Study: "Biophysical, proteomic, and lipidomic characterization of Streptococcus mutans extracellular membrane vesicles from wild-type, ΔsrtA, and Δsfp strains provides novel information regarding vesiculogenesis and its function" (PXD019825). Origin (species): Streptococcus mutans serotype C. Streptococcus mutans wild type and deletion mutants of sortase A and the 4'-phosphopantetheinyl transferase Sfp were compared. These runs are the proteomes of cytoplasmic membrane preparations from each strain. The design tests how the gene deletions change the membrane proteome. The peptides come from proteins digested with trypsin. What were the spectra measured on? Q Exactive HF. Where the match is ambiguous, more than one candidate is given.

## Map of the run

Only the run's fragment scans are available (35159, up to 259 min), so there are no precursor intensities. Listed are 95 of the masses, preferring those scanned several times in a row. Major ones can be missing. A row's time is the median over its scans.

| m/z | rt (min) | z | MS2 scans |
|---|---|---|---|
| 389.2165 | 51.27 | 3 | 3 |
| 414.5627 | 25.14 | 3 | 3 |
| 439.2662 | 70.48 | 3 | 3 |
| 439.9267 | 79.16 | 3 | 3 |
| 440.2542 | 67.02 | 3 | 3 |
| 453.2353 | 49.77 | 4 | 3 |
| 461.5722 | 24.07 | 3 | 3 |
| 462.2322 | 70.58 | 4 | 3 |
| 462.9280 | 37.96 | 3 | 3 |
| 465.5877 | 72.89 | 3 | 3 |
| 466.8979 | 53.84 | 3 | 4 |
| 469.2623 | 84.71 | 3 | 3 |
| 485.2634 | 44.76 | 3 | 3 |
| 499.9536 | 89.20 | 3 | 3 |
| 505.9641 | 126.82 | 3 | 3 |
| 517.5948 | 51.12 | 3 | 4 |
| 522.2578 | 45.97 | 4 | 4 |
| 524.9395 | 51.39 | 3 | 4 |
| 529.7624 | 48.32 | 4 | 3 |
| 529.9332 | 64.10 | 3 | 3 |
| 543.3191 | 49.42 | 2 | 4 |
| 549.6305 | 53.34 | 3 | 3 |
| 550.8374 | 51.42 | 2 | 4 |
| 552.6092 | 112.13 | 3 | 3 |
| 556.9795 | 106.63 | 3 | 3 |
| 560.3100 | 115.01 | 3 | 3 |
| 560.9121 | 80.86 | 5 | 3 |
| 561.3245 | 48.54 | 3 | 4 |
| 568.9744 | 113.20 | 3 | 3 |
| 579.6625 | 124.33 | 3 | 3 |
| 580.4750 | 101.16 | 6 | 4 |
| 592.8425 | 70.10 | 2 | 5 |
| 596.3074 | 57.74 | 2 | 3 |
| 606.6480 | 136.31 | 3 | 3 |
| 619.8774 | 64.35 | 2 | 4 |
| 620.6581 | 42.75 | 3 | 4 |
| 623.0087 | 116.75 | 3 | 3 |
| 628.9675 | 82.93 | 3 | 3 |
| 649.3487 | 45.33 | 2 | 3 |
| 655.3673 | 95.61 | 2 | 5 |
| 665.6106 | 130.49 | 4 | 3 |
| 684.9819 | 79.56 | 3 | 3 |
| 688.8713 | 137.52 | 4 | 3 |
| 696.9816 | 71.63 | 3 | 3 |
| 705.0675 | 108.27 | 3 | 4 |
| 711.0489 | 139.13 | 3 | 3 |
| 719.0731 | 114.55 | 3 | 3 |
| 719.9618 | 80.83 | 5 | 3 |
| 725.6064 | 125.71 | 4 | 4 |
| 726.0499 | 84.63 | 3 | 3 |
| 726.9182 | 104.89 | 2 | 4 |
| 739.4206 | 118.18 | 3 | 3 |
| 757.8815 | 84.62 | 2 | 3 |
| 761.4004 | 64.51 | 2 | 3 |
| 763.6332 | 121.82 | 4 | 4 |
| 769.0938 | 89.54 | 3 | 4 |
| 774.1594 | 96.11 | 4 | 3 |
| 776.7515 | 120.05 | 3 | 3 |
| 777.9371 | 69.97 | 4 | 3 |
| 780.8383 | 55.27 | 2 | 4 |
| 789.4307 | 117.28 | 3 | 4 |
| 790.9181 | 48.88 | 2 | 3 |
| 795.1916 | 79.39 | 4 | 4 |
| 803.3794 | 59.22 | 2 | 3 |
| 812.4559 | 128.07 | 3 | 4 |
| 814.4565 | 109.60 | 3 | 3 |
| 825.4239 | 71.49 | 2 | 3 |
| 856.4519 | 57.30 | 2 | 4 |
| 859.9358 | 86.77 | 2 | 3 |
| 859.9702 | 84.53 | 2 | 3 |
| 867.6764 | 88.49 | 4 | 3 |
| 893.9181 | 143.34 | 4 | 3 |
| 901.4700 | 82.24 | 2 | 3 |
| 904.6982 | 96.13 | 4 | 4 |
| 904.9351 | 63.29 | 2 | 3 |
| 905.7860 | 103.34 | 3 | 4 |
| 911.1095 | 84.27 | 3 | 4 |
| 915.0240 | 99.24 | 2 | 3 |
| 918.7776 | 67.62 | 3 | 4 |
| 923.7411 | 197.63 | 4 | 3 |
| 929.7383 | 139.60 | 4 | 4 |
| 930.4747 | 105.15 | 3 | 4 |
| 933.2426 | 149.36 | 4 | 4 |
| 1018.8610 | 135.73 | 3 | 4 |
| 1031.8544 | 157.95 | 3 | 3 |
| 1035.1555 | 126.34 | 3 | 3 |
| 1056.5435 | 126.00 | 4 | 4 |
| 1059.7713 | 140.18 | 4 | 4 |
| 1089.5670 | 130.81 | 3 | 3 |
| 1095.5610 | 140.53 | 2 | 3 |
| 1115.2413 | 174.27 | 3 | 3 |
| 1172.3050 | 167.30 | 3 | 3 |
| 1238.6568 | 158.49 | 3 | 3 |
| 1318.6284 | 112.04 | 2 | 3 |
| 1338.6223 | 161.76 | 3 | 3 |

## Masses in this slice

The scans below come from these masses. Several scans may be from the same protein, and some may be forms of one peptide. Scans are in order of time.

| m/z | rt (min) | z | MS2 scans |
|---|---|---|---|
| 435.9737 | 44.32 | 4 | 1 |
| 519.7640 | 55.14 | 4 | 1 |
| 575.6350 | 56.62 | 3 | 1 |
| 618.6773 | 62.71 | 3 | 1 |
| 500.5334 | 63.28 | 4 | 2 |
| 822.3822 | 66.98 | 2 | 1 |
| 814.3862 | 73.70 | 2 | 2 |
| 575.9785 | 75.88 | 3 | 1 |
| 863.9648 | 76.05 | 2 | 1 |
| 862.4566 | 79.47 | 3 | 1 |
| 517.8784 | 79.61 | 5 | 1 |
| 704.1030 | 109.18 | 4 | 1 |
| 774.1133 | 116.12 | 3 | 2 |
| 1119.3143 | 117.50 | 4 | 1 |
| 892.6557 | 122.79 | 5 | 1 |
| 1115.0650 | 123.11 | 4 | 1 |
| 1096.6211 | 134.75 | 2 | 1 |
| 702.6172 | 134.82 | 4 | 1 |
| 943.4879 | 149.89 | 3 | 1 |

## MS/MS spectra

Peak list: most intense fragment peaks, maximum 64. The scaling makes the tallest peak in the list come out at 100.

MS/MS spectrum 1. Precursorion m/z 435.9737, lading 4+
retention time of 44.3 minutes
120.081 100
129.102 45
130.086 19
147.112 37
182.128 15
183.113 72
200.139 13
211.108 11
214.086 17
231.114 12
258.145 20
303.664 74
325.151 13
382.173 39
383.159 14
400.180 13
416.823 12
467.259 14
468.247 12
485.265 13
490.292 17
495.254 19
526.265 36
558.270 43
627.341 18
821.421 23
Candidates, best first:
  QVDGIIFM[Oxidation]GHHLTEK: 90%
From: Catabolite control protein A (ccpA, O07329)
Fragment assignments:
imm(F): 120.08
y1-H2O: 129.10
y1-NH3: 130.09
y1: 147.11
a2: 200.14
b2-NH3: 211.11
y2-H2O: 258.15
b3-H2O: 325.15
b4-H2O: 382.17
b4-NH3: 383.16
b4: 400.18
y4: 490.29
b5-H2O: 495.25
y9-CH4SO++: 526.27
y9++: 558.27
y5: 627.34
y7: 821.42

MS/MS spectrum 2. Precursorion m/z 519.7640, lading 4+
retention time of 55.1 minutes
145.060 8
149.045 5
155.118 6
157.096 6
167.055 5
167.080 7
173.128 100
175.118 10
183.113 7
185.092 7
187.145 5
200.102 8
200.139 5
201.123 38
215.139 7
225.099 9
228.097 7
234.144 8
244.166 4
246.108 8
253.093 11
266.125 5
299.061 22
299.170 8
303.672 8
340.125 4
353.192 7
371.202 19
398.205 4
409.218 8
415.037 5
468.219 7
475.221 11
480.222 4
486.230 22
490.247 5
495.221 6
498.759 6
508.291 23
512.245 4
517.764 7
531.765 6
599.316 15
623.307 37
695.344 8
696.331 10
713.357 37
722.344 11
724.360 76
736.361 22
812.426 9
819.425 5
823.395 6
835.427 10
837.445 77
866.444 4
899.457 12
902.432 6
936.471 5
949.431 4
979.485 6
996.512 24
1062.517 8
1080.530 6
Candidates, best first:
  SGTVDLEHQLPSVNIDHSK: 99%
From: Catabolite control protein A (ccpA, O07329)
Fragment assignments:
b2: 145.06
b3-H2O: 228.10
y2: 234.14
b3: 246.11
DHS internal: 340.13
y3-H2O: 353.19
y3: 371.20
y7-NH3++: 398.21
y4-H2O: 468.22
b9-H2O++: 475.22
NIDH internal: 480.22
y4: 486.23
y9-NH3++: 490.25
DLEH internal: 495.22
y9++: 498.76
b10-H2O++: 531.77
y5: 599.32
y6-H2O: 695.34
y6-NH3: 696.33
y6: 713.36
y7: 812.43
y15++: 866.44
y8: 899.46
b9-H2O: 949.43
y9-NH3: 979.49
y9: 996.51
b10-H2O: 1062.52
b10: 1080.53

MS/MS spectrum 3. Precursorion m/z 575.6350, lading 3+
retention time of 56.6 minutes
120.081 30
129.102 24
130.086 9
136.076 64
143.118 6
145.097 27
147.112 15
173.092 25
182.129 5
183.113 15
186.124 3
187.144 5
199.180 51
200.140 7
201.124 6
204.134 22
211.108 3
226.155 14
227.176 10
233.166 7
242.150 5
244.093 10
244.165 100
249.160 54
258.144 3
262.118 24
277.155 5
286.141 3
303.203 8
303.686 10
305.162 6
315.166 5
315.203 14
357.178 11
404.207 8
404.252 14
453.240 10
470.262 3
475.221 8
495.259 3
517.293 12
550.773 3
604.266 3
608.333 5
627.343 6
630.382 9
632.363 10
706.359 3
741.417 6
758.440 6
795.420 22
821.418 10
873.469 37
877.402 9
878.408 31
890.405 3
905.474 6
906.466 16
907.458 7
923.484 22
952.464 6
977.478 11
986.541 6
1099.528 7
Against scan 1, this peptide measures about 15.98 Da lighter. The peaks in common include scan 1's y1, y5 and y7.
Candidates, best first:
  QVDGIIFMGHHLTEK: 90%
From: Catabolite control protein A (ccpA, O07329)
Fragment assignments:
imm(F): 120.08
y1-H2O: 129.10
y1-NH3: 130.09
y1: 147.11
a2: 200.14
b2-NH3: 211.11
y2-H2O: 258.14
a3: 315.17
b5-H2O: 495.26
b6-H2O: 608.33
y5: 627.34
y7: 821.42
y8: 952.46
y9: 1099.53
Probably co-isolated: YIDQLLAEGK/2 at m/z 575.31, with y2 204.13, b2 277.16, y5 517.29, y6 630.38, y7 758.44, y8 873.47, y9 986.54

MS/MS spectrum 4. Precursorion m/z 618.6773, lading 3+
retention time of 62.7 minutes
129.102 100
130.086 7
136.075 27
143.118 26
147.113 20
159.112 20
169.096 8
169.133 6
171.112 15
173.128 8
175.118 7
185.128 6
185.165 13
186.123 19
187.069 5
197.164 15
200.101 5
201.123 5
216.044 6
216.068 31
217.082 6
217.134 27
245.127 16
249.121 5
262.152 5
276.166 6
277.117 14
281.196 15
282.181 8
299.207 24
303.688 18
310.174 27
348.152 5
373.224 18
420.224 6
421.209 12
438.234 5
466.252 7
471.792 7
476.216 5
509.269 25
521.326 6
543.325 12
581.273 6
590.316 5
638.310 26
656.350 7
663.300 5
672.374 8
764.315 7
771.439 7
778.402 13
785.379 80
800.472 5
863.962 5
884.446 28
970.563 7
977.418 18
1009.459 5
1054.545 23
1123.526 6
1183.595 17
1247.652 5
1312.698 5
Candidates, best first:
  KGLPFKEGLVFEAQYK: 99%
From: Catabolite control protein A (ccpA, O07329)
Fragment assignments:
y1-H2O: 129.10
y1-NH3: 130.09
imm(Y): 136.08
GL-CO internal: 143.12
y1: 147.11
b2-NH3: 169.10
GL internal: 171.11
b2: 186.12
EG internal: 187.07
AQ internal: 200.10
PF-CO internal: 217.13
PF internal: 245.13
FE-CO internal: 249.12
FE internal: 277.12
b3-H2O: 281.20
b3-NH3: 282.18
b3: 299.21
y2: 310.17
FEA internal: 348.15
PFK internal: 373.22
y3-H2O: 420.22
y3-NH3: 421.21
y3: 438.23
y4: 509.27
b5: 543.33
y5: 638.31
y11++: 656.35
y13++: 778.40
y6: 785.38
b7: 800.47
y7: 884.45
b9: 970.56
y9: 1054.55
y10: 1183.60

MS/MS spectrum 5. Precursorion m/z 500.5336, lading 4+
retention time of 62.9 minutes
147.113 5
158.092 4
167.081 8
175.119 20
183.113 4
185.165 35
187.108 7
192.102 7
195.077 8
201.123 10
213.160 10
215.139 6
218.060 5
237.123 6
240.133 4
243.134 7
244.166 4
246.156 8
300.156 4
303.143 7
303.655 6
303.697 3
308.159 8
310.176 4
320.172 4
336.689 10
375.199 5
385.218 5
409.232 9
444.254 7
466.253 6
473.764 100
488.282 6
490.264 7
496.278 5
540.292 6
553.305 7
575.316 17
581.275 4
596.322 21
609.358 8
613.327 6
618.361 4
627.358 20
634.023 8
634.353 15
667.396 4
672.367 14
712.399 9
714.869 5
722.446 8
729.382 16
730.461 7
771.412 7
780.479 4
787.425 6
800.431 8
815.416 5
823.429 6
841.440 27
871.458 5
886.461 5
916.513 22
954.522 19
Candidates, best first:
  VLEVIDRLDYRPNAVAR: 99%
From: Catabolite control protein A (ccpA, O07329)
Fragment assignments:
y1-NH3: 158.09
y1: 175.12
a2: 185.17
b2: 213.16
y2: 246.16
IDR internal: 385.22
y11+++: 444.25
y8++: 473.76
p-NH3++++: 496.28
y14+++: 553.31
y15+++: 596.32
y6: 627.36
y16+++: 634.02
y16+++ M+1: 634.35
y12-NH3++: 714.87
y13-NH3++: 771.41
Probably co-isolated: GC[Carbamidomethyl]LEGLAAGPSLEAR/3 at m/z 500.92, with b2 218.06, y3 375.20, y4 488.28, y5 575.32, y6 672.37, y8 800.43, y9 871.46

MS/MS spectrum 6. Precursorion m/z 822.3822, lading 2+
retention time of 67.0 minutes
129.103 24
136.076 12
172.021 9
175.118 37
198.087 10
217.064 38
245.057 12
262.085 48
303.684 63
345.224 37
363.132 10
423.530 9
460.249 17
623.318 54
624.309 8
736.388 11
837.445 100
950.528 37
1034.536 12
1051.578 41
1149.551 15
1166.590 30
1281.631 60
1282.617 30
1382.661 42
Candidates, best first:
  M[Oxidation]NTDDTITIYDVAR: 99%
From: Catabolite control protein A (ccpA, O07329)
Fragment assignments:
imm(Y): 136.08
y1: 175.12
b2-CH4SO: 198.09
b2-NH3: 245.06
b2: 262.09
y3: 345.22
b3: 363.13
y4: 460.25
y5: 623.32
y6: 736.39
y7: 837.45
y8: 950.53
y9-NH3: 1034.54
y9: 1051.58
y10: 1166.59
y11: 1281.63
y12: 1382.66

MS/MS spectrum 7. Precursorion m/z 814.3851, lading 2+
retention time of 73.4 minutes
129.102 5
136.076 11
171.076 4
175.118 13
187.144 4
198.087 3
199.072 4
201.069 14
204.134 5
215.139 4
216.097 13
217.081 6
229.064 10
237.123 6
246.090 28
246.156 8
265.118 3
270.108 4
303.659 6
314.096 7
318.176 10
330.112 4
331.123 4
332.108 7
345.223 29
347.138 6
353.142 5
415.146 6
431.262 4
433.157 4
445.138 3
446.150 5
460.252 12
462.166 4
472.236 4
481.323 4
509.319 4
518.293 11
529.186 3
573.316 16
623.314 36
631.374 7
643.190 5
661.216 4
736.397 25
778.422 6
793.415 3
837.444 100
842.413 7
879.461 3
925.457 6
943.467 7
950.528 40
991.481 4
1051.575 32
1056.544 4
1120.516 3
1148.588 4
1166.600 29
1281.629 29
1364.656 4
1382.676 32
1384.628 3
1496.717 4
Compared with scan 6, the neutral mass is about 15.99 Da lighter. Recurring here: that scan's y5, y6, y7, y8, y9, y10, y11 and y12. Shifted by that mass: that scan's b2 to 246.09, b3 to 347.14.
Candidates, best first:
  MNTDDTITIYDVAR: 99%
From: Catabolite control protein A (ccpA, O07329)
Fragment assignments:
imm(Y): 136.08
y1: 175.12
TI-CO internal: 187.14
NT-H2O internal: 198.09
TD-H2O internal: 199.07
TI internal: 215.14
NT internal: 216.10
TD internal: 217.08
b2-NH3: 229.06
b2: 246.09
y2: 246.16
TDD-H2O internal: 314.10
b3-NH3: 330.11
NTD internal: 331.12
TDD internal: 332.11
y3: 345.22
b3: 347.14
TDDT internal: 433.16
b4-NH3: 445.14
NTDD internal: 446.15
y4: 460.25
b4: 462.17
y5: 623.31
b6-NH3: 661.22
y6: 736.40
y7: 837.44
y8: 950.53
y9: 1051.58
y10-H2O: 1148.59
y10: 1166.60
y11: 1281.63
y12-H2O: 1364.66
y12: 1382.68
y13: 1496.72

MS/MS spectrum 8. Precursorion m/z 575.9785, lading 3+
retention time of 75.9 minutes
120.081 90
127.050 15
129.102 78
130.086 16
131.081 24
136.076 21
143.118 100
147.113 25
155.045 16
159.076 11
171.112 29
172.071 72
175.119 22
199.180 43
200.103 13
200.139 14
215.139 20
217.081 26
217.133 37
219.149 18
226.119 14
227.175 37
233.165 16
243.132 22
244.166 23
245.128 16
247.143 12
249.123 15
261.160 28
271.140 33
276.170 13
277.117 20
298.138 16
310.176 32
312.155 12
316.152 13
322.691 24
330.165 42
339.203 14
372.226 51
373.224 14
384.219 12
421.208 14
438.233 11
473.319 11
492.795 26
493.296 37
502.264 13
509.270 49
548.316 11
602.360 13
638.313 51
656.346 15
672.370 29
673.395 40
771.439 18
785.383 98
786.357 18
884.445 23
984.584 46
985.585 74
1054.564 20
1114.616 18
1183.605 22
Against scan 4, this peptide measures about 128.10 Da lighter. Recurring here: that scan's y3, y4, y5, y6, y7, y9, y10 and y11++. Shifted by that mass: scan 4's b3 to 171.11 (b2 here), b7 to 672.37 (b6 here).
Candidates, best first:
  GLPFKEGLVFEAQYK: 99%
From: Catabolite control protein A (ccpA, O07329)
Fragment assignments:
imm(F): 120.08
y1-H2O: 129.10
y1-NH3: 130.09
imm(Y): 136.08
a2: 143.12
y1: 147.11
b2: 171.11
y2: 310.18
PFK internal: 373.22
y3-NH3: 421.21
y3: 438.23
PFKE internal: 502.26
y4: 509.27
y5: 638.31
y11++: 656.35
b6: 672.37
y6: 785.38
y7: 884.45
y9: 1054.56
y10: 1183.61
Probably co-isolated: GNVILLEPTIAEAVKR/3 at m/z 575.01, with b2 172.07, y1 175.12, b3 271.14, y4 473.32, y5 602.36, y6 673.40, y9 984.58

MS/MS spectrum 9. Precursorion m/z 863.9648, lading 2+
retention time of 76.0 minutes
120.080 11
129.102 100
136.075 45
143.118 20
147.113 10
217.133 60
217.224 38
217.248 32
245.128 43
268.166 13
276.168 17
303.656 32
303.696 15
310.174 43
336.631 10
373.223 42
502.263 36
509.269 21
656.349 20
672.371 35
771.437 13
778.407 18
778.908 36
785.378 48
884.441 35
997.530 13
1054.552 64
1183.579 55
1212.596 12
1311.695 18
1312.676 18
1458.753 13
Candidates, best first:
  GLPFKEGLVFEAQYK via the M+1 peak: 99%
From: Catabolite control protein A (ccpA, O07329)
Fragment assignments:
imm(F): 120.08
y1-H2O: 129.10
imm(Y): 136.08
a2: 143.12
y1: 147.11
PF-CO internal: 217.13
PF internal: 245.13
b3: 268.17
FK internal: 276.17
y2: 310.17
PFK internal: 373.22
PFKE internal: 502.26
y4: 509.27
y11++: 656.35
b6: 672.37
y13++: 778.41
y13++ M+1: 778.91
y6: 785.38
y7: 884.44
y8: 997.53
y9: 1054.55
y10: 1183.58
y11: 1311.70
y12: 1458.75

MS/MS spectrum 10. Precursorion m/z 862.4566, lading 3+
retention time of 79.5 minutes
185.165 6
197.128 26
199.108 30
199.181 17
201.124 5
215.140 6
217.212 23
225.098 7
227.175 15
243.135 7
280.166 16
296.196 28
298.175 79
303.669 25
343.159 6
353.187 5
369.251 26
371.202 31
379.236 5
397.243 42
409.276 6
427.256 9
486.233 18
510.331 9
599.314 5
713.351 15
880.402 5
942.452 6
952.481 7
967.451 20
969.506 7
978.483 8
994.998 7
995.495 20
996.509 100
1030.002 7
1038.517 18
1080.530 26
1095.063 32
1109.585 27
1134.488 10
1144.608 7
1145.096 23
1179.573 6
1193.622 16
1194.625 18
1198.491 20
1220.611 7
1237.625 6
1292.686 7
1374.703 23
Relative to scan 2, this peptide measures about 509.32 Da heavier. Recurring here: scan 2's y3, y4, y5, y6 and y9.
Candidates, best first:
  TPVVLSGTVDLEHQLPSVNIDHSK: 99%
From: Catabolite control protein A (ccpA, O07329)
Fragment assignments:
PV internal: 197.13
b2: 199.11
LS internal: 201.12
LE-CO internal: 215.14
HS internal: 225.10
LE internal: 243.14
b3-H2O: 280.17
PVV internal: 296.20
b3: 298.18
NID internal: 343.16
y3-H2O: 353.19
a4: 369.25
y3: 371.20
b4-H2O: 379.24
b4: 397.24
PVVL internal: 409.28
y4: 486.23
b5: 510.33
y5: 599.31
y6: 713.35
b10: 969.51
y9-H2O: 978.48
y18++: 995.00
y9: 996.51
y19-NH3++: 1030.00
y19++: 1038.52
y20++: 1095.06
y10: 1109.59
y21++: 1144.61
b12-H2O: 1193.62
b12-H2O M+1: 1194.63
y11-NH3: 1220.61
y12: 1374.70

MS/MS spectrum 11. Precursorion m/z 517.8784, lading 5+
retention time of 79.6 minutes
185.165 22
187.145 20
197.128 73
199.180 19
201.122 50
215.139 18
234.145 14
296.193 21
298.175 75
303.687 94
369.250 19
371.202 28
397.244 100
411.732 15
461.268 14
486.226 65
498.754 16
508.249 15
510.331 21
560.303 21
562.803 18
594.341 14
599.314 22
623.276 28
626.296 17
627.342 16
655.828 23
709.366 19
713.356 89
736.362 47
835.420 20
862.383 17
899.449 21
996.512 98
Same neutral mass as scan 10, at another charge and at about the same time. Recurring here: that scan's b3, b4, b5, y3, y4, y5, y6 and y9.
Candidates, best first:
  TPVVLSGTVDLEHQLPSVNIDHSK: 90%
From: Catabolite control protein A (ccpA, O07329)
Fragment assignments:
PV internal: 197.13
LS internal: 201.12
y2: 234.15
PVV internal: 296.19
b3: 298.18
a4: 369.25
y3: 371.20
b4: 397.24
y4: 486.23
y9++: 498.75
LEHQ internal: 508.25
b5: 510.33
y5: 599.31
y6: 713.36
y8: 899.45
y9: 996.51

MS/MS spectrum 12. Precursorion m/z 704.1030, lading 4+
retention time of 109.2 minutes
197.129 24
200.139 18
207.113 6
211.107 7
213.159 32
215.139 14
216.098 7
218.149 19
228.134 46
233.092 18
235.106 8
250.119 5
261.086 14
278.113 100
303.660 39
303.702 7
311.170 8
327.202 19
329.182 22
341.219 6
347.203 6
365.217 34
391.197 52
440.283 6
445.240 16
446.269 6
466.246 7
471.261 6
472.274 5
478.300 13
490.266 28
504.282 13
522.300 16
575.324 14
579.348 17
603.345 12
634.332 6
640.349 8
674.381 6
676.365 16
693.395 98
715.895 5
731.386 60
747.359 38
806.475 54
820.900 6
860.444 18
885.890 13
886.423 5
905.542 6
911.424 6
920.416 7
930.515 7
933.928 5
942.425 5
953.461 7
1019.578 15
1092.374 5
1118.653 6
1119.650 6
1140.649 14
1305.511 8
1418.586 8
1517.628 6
Candidates, best first:
  YNIVLASSDEDDDKEVNVINTLFAK via the M+1 peak: 99%
From: Catabolite control protein A (ccpA, O07329)
Fragment assignments:
TL-H2O internal: 197.13
y2-H2O: 200.14
IV internal: 213.16
TL internal: 215.14
NT internal: 216.10
y2: 218.15
NI internal: 228.13
a2: 250.12
b2-NH3: 261.09
b2: 278.11
INT-H2O internal: 311.17
NIV internal: 327.20
INT internal: 329.18
y6++: 347.20
y3: 365.22
b3: 391.20
NIVL internal: 440.28
y4: 478.30
b4: 490.27
y5: 579.35
b5: 603.35
b6: 674.38
y6-NH3: 676.37
y6: 693.40
y7: 806.48
y8: 905.54
y9: 1019.58
y10: 1118.65
y10 M+1: 1119.65

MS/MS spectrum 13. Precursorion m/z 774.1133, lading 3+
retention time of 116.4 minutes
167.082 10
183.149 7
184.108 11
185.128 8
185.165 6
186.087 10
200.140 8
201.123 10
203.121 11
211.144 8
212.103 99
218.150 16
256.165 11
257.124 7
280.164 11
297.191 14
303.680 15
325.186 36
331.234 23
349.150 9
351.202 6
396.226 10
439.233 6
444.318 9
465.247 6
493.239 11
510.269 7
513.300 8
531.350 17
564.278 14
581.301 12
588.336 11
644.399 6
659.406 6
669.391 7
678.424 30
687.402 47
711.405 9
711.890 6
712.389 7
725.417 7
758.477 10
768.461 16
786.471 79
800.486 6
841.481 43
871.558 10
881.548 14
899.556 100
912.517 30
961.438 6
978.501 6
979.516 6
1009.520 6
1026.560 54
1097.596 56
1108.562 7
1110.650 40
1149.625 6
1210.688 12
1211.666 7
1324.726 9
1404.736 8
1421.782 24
Candidates, best first:
  KTTTVGVVIPNIANAYFSILAK: 99%
From: Catabolite control protein A (ccpA, O07329)
Fragment assignments:
IP-CO internal: 183.15
PN-CO internal: 184.11
IA internal: 185.13
AN internal: 186.09
y2-H2O: 200.14
y2-NH3: 201.12
IP internal: 211.14
PN internal: 212.10
y2: 218.15
VGV internal: 256.17
ANA internal: 257.12
IPN internal: 325.19
y3: 331.23
NAY internal: 349.15
PNIA internal: 396.23
y4: 444.32
PNIAN internal: 510.27
b5-H2O: 513.30
y5: 531.35
PNIANA internal: 581.30
b6: 588.34
a7: 659.41
b7-H2O: 669.39
y6: 678.42
b7: 687.40
a8: 758.48
b8-H2O: 768.46
b8: 786.47
y7: 841.48
a9: 871.56
b9-H2O: 881.55
b9: 899.56
y8: 912.52
y9: 1026.56
y10: 1097.60
b11: 1110.65
y11: 1210.69
y12: 1324.73
y13: 1421.78

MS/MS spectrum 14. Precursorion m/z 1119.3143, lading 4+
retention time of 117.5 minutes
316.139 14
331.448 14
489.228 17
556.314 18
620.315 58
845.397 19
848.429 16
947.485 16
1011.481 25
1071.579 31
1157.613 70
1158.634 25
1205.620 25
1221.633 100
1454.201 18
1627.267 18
Candidates, best first:
  KVPEDFEIITSNDSTIALYTRPNMTSISQPIYDLGAVAM[Oxidation]R via the M+1 peak: 50%
  anything else: 50%
From: Catabolite control protein A (ccpA, O07329), if the peptide is right
Fragment assignments:
y6-CH4SO: 556.31
y6: 620.32
b7: 845.40
y8: 848.43
y9-CH4SO: 947.49
y9: 1011.48
b9: 1071.58
y11: 1221.63
b26-NH3++: 1454.20

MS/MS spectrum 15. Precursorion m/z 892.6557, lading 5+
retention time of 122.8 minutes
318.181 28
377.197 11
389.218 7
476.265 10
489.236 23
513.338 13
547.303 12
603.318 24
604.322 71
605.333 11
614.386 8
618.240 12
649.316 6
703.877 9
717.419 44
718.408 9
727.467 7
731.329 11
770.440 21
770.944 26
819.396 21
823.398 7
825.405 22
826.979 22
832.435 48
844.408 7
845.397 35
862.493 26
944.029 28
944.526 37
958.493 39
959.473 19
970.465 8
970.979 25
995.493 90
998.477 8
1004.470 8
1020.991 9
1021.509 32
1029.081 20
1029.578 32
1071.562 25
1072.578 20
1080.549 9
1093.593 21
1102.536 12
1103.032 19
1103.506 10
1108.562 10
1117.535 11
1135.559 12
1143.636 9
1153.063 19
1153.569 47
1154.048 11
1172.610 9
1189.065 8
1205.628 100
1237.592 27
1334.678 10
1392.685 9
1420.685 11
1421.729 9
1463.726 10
Candidates, best first:
  KVPEDFEIITSNDSTIALYTRPNMTSISQPIYDLGAVAMR via the M+2 peak: 80%
  KVPEDFEIITSN[Deamidated]DSTIALYTRPNMTSISQPIYDLGAVAMR via the M+1 peak: 5%
  anything else: 15%
The 1 Da shift has two readings: isotope or deamidation.
From: Catabolite control protein A (ccpA, O07329)
Fragment assignments for the first candidate:
y3: 377.20
y4: 476.27
PIYD internal: 489.24
y5: 547.30
y11++: 603.32
y6: 604.32
PEDFE internal: 618.24
y7: 717.42
y8: 832.44
b7: 845.40
b8: 958.49
y9: 995.49
b9: 1071.56
y10: 1108.56
b10: 1172.61
y11: 1205.63
y24++: 1334.68

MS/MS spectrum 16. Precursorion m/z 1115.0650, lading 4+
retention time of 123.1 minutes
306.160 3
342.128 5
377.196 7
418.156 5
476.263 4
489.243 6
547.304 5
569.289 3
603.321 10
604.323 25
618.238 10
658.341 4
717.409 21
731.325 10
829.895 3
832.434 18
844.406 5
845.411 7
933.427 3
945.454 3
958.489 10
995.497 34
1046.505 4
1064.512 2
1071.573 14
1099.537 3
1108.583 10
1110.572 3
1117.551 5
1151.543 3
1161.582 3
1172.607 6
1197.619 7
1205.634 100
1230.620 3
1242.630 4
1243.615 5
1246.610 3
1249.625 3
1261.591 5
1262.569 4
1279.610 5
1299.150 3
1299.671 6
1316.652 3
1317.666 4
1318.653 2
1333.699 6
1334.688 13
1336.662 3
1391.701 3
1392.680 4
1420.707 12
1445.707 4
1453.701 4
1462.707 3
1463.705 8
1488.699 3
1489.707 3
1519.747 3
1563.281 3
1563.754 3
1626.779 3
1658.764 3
Candidates, best first:
  KVPEDFEIITSNDSTIALYTRPNMTSISQPIYDLGAVAMR: 99%
From: Catabolite control protein A (ccpA, O07329)
Fragment assignments:
y2: 306.16
PED internal: 342.13
y3: 377.20
TSND internal: 418.16
y4: 476.26
y9-H2O++: 489.24
y5: 547.30
b5: 569.29
y11++: 603.32
y6: 604.32
PEDFE internal: 618.24
y12-H2O++: 658.34
y7: 717.41
PEDFEI internal: 731.33
b15-H2O++: 829.90
y8: 832.43
b7: 845.41
b8: 958.49
y9: 995.50
b9: 1071.57
y10: 1108.58
y20++: 1110.57
b10: 1172.61
b21++: 1197.62
y11: 1205.63
y22++: 1242.63
y23++: 1299.15
y12-NH3: 1316.65
y12-NH3 M+1: 1317.67
y12: 1333.70
y24++: 1334.69
y13: 1420.71
b26-H2O++: 1453.70
b26++: 1462.71
b13: 1488.70
b13 M+1: 1489.71
b29++: 1626.78
b15-H2O: 1658.76

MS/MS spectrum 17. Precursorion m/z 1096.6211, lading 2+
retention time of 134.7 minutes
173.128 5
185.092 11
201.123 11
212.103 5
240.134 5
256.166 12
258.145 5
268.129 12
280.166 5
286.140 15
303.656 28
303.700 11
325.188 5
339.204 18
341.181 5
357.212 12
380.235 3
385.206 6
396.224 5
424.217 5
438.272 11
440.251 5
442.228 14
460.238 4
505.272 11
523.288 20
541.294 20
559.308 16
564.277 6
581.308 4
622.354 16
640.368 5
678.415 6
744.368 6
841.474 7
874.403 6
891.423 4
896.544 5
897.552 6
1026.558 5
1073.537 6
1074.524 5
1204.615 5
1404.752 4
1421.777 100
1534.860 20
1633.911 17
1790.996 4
Relative to scan 13, this peptide measures about 128.09 Da lighter. Shared peaks include that scan's y6, y7, y9 and y13. Moved by the same mass: scan 13's b6 to 460.24 (b5 here), b7 to 559.31 (b6 here).
Candidates, best first:
  TTTVGVVIPNIANAYFSILAK: 90%
From: Catabolite control protein A (ccpA, O07329)
Fragment assignments:
b2-H2O: 185.09
y2-NH3: 201.12
PN internal: 212.10
TVG-H2O internal: 240.13
VGV internal: 256.17
TVG internal: 258.15
b3-H2O: 286.14
IPN internal: 325.19
TVGV internal: 357.21
b4-H2O: 385.21
PNIA internal: 396.22
IPNI internal: 438.27
b5-H2O: 442.23
b5: 460.24
b6-H2O: 541.29
b6: 559.31
b7-H2O: 640.37
y6: 678.42
y7: 841.47
y9: 1026.56
y13-NH3: 1404.75
y13: 1421.78
y14: 1534.86
y15: 1633.91

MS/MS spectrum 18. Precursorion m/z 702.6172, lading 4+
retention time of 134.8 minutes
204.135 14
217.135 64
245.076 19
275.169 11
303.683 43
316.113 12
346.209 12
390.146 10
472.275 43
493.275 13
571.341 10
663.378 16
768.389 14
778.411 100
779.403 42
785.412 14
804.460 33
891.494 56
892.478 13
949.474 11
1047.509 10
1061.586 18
Candidates, best first:
  VINSGATAAYVAEDELAAGLLN[Deamidated]GLFAAGK: 90%
From: Catabolite control protein A (ccpA, O07329)
Fragment assignments:
y2: 204.14
ED internal: 245.08
y3: 275.17
y6++: 303.68
AED internal: 316.11
y4: 346.21
y5: 493.28
y7: 663.38
b9-NH3: 768.39
y8: 778.41
b9: 785.41
y9: 891.49
y11: 1061.59

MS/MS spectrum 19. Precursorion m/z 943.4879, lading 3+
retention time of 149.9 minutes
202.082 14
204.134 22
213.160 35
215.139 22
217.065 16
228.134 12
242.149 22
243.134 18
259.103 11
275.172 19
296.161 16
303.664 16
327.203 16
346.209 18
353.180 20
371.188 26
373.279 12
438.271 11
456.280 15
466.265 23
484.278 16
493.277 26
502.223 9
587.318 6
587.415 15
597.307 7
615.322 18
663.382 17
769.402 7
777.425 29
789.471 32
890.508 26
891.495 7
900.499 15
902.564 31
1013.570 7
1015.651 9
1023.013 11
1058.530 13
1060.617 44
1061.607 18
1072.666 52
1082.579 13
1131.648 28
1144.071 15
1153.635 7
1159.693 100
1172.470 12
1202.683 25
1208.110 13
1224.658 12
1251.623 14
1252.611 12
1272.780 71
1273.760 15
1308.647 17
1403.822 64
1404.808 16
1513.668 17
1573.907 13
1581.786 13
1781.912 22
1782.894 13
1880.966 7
Compared with scan 18, this peptide measures about 21.00 Da heavier. Recurring here: that scan's y2, y3, y4, y5 and y7.
Candidates, best first:
  VINSGATAAYVAEDELAAGLLNGLFAAGK and a sodium ion in place of a proton (+21.982 Da), position not fixed by the fragments: 90%
From: Catabolite control protein A (ccpA, O07329)
Fragment assignments:
y2: 204.13
b2: 213.16
AGL internal: 242.15
NSG internal: 259.10
y3: 275.17
b3: 327.20
y4: 346.21
y5: 493.28
y7: 663.38
y8: 777.43
y9: 890.51
y11: 1060.62
y12: 1131.65
y23++: 1144.07
y13: 1202.68
y25++: 1208.11
y26++: 1251.62
y27++: 1308.65
b15: 1513.67
y18: 1781.91
y19: 1880.97

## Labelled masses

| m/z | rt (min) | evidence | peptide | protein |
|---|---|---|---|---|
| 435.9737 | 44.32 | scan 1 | QVDGIIFM[Oxidation]GHHLTEK | ccpA |
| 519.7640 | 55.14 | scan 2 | SGTVDLEHQLPSVNIDHSK | ccpA |
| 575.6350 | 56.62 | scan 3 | QVDGIIFMGHHLTEK | ccpA |
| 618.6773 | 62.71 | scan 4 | KGLPFKEGLVFEAQYK | ccpA |
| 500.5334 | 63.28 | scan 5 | VLEVIDRLDYRPNAVAR | ccpA |
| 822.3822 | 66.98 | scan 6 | M[Oxidation]NTDDTITIYDVAR | ccpA |
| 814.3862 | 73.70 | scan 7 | MNTDDTITIYDVAR | ccpA |
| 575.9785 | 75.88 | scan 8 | GLPFKEGLVFEAQYK | ccpA |
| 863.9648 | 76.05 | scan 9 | GLPFKEGLVFEAQYK via the M+1 peak | ccpA |
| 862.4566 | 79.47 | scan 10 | TPVVLSGTVDLEHQLPSVNIDHSK | ccpA |
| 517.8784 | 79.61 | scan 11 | TPVVLSGTVDLEHQLPSVNIDHSK | ccpA |
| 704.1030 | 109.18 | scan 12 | YNIVLASSDEDDDKEVNVINTLFAK via the M+1 peak | ccpA |
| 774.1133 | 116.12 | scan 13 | KTTTVGVVIPNIANAYFSILAK | ccpA |
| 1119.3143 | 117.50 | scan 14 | KVPEDFEIITSNDSTIALYTRPNMTSISQPIYDLGAVAM[Oxidation]R via the M+1 peak (uncertain) | ccpA, if the peptide is right |
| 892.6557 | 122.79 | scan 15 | KVPEDFEIITSNDSTIALYTRPNMTSISQPIYDLGAVAMR via the M+2 peak (uncertain) | ccpA |
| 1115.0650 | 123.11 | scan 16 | KVPEDFEIITSNDSTIALYTRPNMTSISQPIYDLGAVAMR | ccpA |
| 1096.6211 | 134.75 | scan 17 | TTTVGVVIPNIANAYFSILAK | ccpA |
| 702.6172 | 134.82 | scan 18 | VINSGATAAYVAEDELAAGLLN[Deamidated]GLFAAGK | ccpA |
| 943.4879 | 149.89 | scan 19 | VINSGATAAYVAEDELAAGLLNGLFAAGK with a sodium ion in place of a proton (+21.982 Da); the site is not settled | ccpA |

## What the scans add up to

- Scans 1, 2, 3, 4, 5, 6, 7, 8, 9, 10, 11, 12, 13, 15, 16, 17, 18 and 19: 12 peptides of Catabolite control protein A (ccpA, O07329). These scans cover residues 1-14, 41-57, 63-84, 95-134, 144-167, 210-225 and 236-304 of its 333 residues. Scan 14 may belong here too.